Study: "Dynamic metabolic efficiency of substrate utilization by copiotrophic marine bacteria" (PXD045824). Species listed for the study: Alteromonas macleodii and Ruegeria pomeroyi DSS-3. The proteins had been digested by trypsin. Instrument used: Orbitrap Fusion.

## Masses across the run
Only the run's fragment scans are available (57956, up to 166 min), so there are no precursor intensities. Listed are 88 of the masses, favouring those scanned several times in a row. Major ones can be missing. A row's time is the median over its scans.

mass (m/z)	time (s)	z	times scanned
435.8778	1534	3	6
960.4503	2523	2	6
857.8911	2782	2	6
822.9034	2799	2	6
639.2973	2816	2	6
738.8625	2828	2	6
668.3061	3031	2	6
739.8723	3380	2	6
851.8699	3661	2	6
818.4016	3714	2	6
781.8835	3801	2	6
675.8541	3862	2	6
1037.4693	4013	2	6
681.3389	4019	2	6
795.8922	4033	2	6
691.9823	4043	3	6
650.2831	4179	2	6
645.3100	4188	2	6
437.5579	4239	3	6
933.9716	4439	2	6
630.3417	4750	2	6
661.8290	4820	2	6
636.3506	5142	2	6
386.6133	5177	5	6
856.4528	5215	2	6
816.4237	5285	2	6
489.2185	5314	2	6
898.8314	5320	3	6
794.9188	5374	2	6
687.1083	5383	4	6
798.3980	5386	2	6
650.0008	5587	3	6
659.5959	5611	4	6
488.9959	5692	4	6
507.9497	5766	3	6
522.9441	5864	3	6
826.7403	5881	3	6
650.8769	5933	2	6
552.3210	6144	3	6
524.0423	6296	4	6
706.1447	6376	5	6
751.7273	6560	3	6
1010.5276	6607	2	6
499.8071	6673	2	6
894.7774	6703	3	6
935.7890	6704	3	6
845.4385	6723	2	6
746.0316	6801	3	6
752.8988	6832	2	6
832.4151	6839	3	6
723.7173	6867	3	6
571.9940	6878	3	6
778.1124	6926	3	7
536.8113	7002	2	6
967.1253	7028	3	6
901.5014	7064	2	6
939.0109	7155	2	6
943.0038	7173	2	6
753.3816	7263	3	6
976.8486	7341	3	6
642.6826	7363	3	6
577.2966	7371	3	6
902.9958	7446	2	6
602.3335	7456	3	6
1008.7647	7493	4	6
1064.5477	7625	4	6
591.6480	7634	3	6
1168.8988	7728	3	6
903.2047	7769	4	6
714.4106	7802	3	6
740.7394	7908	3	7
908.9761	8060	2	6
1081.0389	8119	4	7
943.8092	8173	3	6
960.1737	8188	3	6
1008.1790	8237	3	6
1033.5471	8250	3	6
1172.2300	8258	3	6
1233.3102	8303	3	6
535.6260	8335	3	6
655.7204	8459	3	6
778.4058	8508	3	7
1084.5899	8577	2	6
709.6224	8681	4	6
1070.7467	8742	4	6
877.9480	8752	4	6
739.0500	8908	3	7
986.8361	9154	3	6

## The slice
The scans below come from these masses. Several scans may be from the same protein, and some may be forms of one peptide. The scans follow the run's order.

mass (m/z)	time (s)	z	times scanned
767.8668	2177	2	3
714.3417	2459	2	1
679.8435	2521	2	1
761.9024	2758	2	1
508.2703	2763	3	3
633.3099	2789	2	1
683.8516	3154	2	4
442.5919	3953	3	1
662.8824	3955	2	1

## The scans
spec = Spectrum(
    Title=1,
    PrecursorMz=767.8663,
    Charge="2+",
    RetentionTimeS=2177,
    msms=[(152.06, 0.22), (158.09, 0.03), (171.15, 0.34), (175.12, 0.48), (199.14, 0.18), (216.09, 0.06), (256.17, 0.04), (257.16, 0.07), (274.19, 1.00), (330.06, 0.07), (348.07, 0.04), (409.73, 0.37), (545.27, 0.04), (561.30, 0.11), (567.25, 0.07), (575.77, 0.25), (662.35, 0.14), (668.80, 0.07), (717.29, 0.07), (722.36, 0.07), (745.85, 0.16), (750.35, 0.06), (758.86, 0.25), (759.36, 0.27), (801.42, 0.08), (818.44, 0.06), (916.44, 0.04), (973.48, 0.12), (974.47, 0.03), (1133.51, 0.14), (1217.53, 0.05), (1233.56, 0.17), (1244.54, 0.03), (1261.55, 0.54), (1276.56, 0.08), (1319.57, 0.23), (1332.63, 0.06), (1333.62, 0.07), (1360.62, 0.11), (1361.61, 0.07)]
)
Peak assignments: 175.12 is y1 +R, 274.19 is y2 +V, 561.30 is y5 +GTE, 662.35 is y6 +T, 818.44 is y7 +R, 409.73 is y7++, 575.77 is y10++ +C[+57.0215]GD, 668.80 is y12++ +GE, 199.14 is b2 +VV, 256.17 is b3 +G, 1261.55 is b12, 1360.62 is b13 +V, 158.09 is y1-NH3, 257.16 is y2-NH3, 801.42 is y7-NH3, 916.44 is y8-NH3, 567.25 is y10-NH3++, 1319.57 is y12-NH3, 171.15 is a2, 1233.56 is a12, 1332.63 is a13, 758.86 is precursor-H2O++, 759.36 is precursor-NH3++, 1333.62 is a13 isotope
Top candidate: VVGEC[+57.0215]GDRTGTEVR (confident, 99%)

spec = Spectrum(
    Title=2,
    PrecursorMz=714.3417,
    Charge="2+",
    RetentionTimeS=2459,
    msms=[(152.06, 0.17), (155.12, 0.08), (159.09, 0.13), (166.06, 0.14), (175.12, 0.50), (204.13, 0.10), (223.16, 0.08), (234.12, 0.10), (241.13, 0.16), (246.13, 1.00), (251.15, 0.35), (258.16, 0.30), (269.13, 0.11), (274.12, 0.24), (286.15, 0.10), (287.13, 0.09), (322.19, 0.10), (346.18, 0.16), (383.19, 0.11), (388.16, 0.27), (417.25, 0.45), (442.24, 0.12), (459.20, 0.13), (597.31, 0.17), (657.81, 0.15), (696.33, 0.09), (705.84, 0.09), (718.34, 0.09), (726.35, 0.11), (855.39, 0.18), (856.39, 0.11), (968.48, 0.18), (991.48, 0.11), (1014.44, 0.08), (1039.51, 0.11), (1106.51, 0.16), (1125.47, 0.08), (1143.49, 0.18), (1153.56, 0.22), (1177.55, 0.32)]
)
Peak assignments: 175.12 is y1 +R, 346.18 is y3 +NG, 718.34 is y7, 991.48 is y10 +SSV, 1106.51 is y11 +D, 1177.55 is y12 +A, 657.81 is y13++ +H, 251.15 is b2 +IH, 322.19 is b3 +A, 223.16 is a2, 705.84 is precursor-NH3++
Top candidate: IHADSSVSVADNGR (fairly confident, 90%)
Probably co-isolated: C[+57.0215]LNALEEHQQGK/2 at m/z 713.84, with 204.13 is y2, 274.12 is b2, 388.16 is b3, 459.20 is b4, 597.31 is y5, 726.35 is y6, 855.39 is y7, 968.48 is y8, 1153.56 is y10

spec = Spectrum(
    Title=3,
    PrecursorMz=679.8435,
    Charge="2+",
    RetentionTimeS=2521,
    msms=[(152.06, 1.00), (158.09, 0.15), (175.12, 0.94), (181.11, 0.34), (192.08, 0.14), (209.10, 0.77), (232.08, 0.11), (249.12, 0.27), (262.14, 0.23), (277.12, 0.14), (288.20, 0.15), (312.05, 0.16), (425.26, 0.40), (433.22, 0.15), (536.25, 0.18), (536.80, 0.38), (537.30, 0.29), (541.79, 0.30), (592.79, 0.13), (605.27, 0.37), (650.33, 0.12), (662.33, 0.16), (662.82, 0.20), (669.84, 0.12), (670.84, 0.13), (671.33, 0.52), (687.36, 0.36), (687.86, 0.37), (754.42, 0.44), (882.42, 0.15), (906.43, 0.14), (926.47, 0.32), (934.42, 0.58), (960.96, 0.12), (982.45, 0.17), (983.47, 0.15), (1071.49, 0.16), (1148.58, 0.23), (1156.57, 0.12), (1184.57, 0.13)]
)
Peak assignments: 175.12 is y1 +R, 288.20 is y2 +L, 425.26 is y3 +H, 754.42 is y6 +TVE, 926.47 is y8 +GD, 541.79 is y9++ +R, 277.12 is b2 +FE, 433.22 is b3 +R, 605.27 is b5 +GD, 934.42 is b8 +TVE, 1071.49 is b9 +H, 536.25 is b9++, 1184.57 is b10 +L, 592.79 is b10++, 158.09 is y1-NH3, 249.12 is a2, 906.43 is a8, 1156.57 is a10, 670.84 is precursor-H2O++, 671.33 is precursor-NH3++
Top candidate: FERGDTVEHLR (confident, 99%)

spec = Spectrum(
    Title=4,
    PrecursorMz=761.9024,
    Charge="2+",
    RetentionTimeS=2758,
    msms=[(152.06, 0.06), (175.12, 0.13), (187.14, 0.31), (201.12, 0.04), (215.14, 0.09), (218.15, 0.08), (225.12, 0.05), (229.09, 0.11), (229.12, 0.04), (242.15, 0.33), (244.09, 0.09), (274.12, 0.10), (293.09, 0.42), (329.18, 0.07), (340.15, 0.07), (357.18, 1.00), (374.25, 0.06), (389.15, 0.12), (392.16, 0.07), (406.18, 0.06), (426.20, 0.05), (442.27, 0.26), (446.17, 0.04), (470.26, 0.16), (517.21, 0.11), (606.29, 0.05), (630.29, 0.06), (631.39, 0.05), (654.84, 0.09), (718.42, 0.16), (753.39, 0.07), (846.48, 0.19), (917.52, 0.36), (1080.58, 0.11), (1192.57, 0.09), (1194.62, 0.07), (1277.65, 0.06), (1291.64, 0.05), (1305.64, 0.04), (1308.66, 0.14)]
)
Peak assignments: 175.12 is y1 +R, 374.25 is y3 +AK, 631.39 is y6 +SGI, 718.42 is y7 +S, 846.48 is y8 +Q, 917.52 is y9 +A, 1080.58 is y10 +Y, 1194.62 is y11 +N, 1308.66 is y12 +N, 654.84 is y12++, 215.14 is b2 +TI, 329.18 is b3 +N, 606.29 is b5 +NY, 1291.64 is y12-NH3, 426.20 is b4-NH3, 187.14 is a2, 753.39 is precursor-NH3++, 242.15 is internal-GIA, 392.16 is internal-NNY
Top candidate: TINNYAQSSGIAKR (confident, 99%)

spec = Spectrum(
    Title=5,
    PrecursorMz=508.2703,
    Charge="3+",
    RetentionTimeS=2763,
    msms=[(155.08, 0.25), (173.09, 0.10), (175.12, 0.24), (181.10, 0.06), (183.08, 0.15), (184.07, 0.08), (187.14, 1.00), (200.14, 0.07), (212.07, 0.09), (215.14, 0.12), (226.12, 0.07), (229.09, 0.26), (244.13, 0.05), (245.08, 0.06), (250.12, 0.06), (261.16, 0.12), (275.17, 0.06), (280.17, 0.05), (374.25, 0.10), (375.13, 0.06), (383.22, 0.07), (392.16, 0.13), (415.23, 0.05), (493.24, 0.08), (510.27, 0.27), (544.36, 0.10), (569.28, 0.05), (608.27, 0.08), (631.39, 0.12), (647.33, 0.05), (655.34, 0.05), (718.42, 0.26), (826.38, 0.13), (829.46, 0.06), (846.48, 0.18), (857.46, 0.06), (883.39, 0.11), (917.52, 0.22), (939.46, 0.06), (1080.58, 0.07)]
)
Same neutral mass as scan 4, at another charge and at about the same time. The peaks in common include scan 4's b2, y1, y3, y6, y7, y8, y9 and y10.
Peak assignments: 175.12 is y1 +R, 374.25 is y3 +AK, 544.36 is y5 +GI, 631.39 is y6 +S, 718.42 is y7 +S, 846.48 is y8 +Q, 917.52 is y9 +A, 1080.58 is y10 +Y, 215.14 is b2 +TI, 829.46 is y8-NH3, 415.23 is y8-NH3++, 187.14 is a2, 200.14 is internal-AK, 229.09 is internal-NN, 392.16 is internal-NNY
Top candidate: TINNYAQSSGIAKR (confident, 99%)

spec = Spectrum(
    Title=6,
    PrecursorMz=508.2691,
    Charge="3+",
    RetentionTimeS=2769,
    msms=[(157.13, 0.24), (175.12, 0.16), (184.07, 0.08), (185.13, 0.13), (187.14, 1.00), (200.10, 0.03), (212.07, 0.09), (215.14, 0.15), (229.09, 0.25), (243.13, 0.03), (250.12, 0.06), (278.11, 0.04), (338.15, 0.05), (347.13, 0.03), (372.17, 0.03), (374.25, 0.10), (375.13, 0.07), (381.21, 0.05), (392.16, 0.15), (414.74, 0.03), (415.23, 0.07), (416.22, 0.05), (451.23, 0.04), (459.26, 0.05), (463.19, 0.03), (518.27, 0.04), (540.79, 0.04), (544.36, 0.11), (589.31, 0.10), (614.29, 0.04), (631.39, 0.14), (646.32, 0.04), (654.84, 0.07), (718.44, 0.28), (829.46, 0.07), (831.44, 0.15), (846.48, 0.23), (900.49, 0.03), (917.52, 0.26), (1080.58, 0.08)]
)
The same precursor as scan 5 and at about the same time. The peaks in common include scan 5's b2, y1, y3, y5, y6, y8, y9 and y10.
Peak assignments: 175.12 is y1 +R, 374.25 is y3 +AK, 544.36 is y5 +GI, 631.39 is y6 +S, 846.48 is y8 +QS, 917.52 is y9 +A, 459.26 is y9++, 1080.58 is y10 +Y, 540.79 is y10++, 654.84 is y12++ +NN, 215.14 is b2 +TI, 829.46 is y8-NH3, 414.74 is y8-H2O++, 415.23 is y8-NH3++, 900.49 is y9-NH3, 646.32 is y12-NH3++, 187.14 is a2, 200.10 is internal-AQ, 229.09 is internal-NN, 250.12 is internal-NY-CO, 278.11 is internal-NY, 392.16 is internal-NNY, 463.19 is internal-NNYA
Top candidate: TINNYAQSSGIAKR (confident, 99%)
Probably co-isolated: ALLEAHYAK/2 at m/z 508.28, with 185.13 is b2, 381.21 is y3, 518.27 is y4, 589.31 is y5, 831.44 is y7

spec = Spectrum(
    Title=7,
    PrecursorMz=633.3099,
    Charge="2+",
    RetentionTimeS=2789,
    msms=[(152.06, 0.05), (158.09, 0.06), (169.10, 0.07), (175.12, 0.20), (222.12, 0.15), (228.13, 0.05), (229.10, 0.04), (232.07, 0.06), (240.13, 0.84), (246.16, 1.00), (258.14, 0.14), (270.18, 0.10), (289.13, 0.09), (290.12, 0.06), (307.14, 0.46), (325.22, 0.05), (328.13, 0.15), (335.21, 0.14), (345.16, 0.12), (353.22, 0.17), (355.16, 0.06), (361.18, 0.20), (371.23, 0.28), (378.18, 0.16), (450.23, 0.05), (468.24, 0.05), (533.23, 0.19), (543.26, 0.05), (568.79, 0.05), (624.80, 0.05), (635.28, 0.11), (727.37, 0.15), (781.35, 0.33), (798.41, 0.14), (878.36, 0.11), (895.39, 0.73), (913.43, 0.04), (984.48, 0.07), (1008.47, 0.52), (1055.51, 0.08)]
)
Peak assignments: 175.12 is y1 +R, 246.16 is y2 +A, 361.18 is y3 +D, 533.23 is y5 +GD, 781.35 is y7 +FT, 895.39 is y8 +N, 1008.47 is y9 +I, 568.79 is y10++ +K, 258.14 is b2 +EK, 371.23 is b3 +I, 158.09 is y1-NH3, 878.36 is y8-NH3, 240.13 is b2-H2O, 353.22 is b3-H2O, 468.24 is b4-NH3, 624.80 is precursor-NH3++, 228.13 is internal-IN
Top candidate: EKINFTGDDAR (confident, 99%)

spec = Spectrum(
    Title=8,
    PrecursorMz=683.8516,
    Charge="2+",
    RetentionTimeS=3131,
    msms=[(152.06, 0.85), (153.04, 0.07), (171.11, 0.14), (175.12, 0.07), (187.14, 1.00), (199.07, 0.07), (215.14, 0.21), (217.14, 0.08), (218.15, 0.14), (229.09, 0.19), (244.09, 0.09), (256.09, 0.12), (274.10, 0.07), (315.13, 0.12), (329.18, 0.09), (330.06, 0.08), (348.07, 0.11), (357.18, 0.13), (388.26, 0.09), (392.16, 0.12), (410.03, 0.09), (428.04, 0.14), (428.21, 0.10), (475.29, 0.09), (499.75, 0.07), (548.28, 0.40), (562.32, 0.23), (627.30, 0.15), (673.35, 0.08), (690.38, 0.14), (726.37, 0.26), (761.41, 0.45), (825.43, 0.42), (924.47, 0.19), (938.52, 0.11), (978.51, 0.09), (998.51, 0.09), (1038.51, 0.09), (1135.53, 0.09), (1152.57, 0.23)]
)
Against scan 6, the neutral mass is about 156.10 Da lighter. The peaks in common include that scan's b2. Shifted by that mass: scan 6's y3 to 218.15 (y2 here), y5 to 388.26 (y4 here), y6 to 475.29 (y5 here), y8 to 690.38 (y7 here), y9 to 761.41 (y8 here).
Peak assignments: 218.15 is y2 +AK, 388.26 is y4 +GI, 475.29 is y5 +S, 562.32 is y6 +S, 690.38 is y7 +Q, 761.41 is y8 +A, 924.47 is y9 +Y, 1152.57 is y11 +NN, 215.14 is b2 +TI, 329.18 is b3 +N, 673.35 is y7-NH3, 1135.53 is y11-NH3, 187.14 is a2, 229.09 is internal-NN, 392.16 is internal-NNY
Top candidate: TINNYAQSSGIAK (confident, 99%)
Probably co-isolated: LGADAIVVSNHGGR/2 at m/z 683.37, with 171.11 is b2, 175.12 is y1, 357.18 is b4, 428.21 is b5, 627.30 is y6, 726.37 is y7, 825.43 is y8, 938.52 is y9

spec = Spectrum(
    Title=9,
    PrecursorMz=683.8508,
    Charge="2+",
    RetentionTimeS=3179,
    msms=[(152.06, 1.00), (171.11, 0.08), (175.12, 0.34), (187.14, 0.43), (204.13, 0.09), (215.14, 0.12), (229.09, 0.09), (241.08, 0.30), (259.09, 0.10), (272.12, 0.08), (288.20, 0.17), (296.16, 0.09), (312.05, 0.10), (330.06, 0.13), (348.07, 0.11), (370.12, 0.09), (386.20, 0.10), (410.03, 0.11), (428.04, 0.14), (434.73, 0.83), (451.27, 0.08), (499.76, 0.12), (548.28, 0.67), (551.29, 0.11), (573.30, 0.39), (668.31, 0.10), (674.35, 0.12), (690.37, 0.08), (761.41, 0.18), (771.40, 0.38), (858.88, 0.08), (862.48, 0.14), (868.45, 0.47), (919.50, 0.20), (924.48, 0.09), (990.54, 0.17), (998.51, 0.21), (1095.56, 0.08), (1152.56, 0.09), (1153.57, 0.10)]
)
Same precursor as scan 8. Recurring here: that scan's b2, y7, y8, y9 and y11.
Peak assignments: 690.37 is y7, 761.41 is y8 +A, 924.48 is y9 +Y, 1152.56 is y11 +NN, 215.14 is b2 +TI, 187.14 is a2, 1153.57 is y11 isotope
Top candidate: TINNYAQSSGIAK (fairly confident, 90%)
Probably co-isolated: FTQAGPAKDYIR/2 at m/z 683.86, with 175.12 is y1, 288.20 is y2, 451.27 is y3, 862.48 is y7, 919.50 is y8, 990.54 is y9

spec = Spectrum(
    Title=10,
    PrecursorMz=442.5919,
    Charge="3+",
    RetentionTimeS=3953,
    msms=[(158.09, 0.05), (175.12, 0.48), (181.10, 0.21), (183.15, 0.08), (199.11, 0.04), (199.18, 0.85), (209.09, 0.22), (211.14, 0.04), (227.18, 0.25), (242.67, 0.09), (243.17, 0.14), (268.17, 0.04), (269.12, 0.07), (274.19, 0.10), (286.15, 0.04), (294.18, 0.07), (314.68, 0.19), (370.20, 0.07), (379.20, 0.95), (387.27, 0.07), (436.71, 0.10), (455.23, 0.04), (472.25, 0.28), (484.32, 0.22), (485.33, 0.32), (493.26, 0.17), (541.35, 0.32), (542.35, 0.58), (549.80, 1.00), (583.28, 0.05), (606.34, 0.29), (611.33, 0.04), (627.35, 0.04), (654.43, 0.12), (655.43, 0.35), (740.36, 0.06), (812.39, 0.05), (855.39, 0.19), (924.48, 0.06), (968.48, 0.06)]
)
Peak assignments: 175.12 is y1 +R, 472.25 is y4 +PAE, 314.68 is y5++ +R, 379.20 is y6++ +E, 436.71 is y7++ +D, 493.26 is y8++ +I, 549.80 is y9++ +L, 606.34 is y10++ +I, 227.18 is b2 +II, 158.09 is y1-NH3, 286.15 is y2-H2O, 455.23 is y4-NH3, 611.33 is y5-NH3, 740.36 is y6-NH3, 370.20 is y6-H2O++, 855.39 is y7-NH3, 968.48 is y8-NH3, 199.18 is a2
Top candidate: IILIDERPAER isolated at M+1 (confident, 99%)

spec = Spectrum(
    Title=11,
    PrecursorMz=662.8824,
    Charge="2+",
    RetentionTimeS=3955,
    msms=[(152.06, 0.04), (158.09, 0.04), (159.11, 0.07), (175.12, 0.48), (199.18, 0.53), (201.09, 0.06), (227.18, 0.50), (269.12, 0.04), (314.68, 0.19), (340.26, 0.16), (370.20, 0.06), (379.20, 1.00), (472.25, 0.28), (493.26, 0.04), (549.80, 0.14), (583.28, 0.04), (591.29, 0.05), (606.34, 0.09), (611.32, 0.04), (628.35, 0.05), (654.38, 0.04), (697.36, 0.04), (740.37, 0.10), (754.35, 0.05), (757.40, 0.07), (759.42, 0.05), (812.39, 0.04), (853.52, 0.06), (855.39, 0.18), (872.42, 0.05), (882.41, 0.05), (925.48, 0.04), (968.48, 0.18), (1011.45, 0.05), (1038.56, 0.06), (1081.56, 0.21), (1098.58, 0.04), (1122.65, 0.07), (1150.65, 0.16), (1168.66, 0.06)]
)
Peak assignments: 175.12 is y1 +R, 472.25 is y4 +PAE, 628.35 is y5 +R, 314.68 is y5++, 757.40 is y6 +E, 379.20 is y6++, 872.42 is y7 +D, 493.26 is y8++ +I, 1098.58 is y9 +L, 549.80 is y9++, 606.34 is y10++ +I, 227.18 is b2 +II, 340.26 is b3 +L, 853.52 is b7, 1150.65 is b10 +PAE, 158.09 is y1-NH3, 611.32 is y5-NH3, 740.37 is y6-NH3, 370.20 is y6-H2O++, 855.39 is y7-NH3, 968.48 is y8-NH3, 1081.56 is y9-NH3, 199.18 is a2, 1122.65 is a10
Top candidate: IILIDERPAER (confident, 99%)
Probably co-isolated: EAIEQYGMVER/2 at m/z 662.81, with 201.09 is b2, 591.29 is y5, 754.35 is y6, 882.41 is y7, 1011.45 is y8

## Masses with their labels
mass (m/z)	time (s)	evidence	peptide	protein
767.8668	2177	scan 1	VVGEC[+57.0215]GDRTGTEVR	gyrB
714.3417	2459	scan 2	IHADSSVSVADNGR	gyrB
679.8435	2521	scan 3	FERGDTVEHLR	gyrB
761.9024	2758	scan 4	TINNYAQSSGIAKR	gyrB
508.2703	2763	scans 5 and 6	TINNYAQSSGIAKR	gyrB
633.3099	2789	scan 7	EKINFTGDDAR	gyrB
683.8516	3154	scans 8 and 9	TINNYAQSSGIAK	gyrB
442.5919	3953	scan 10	IILIDERPAER isolated at M+1	gyrB
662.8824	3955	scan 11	IILIDERPAER	gyrB

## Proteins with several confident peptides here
- Scans 1, 2, 3, 4, 5, 6, 7, 8, 9, 10 and 11: 7 peptides of DNA gyrase subunit B (gyrB, Q5LWU8). These scans cover residues 69-82, 151-175, 209-219 and 300-324 of its 805 residues.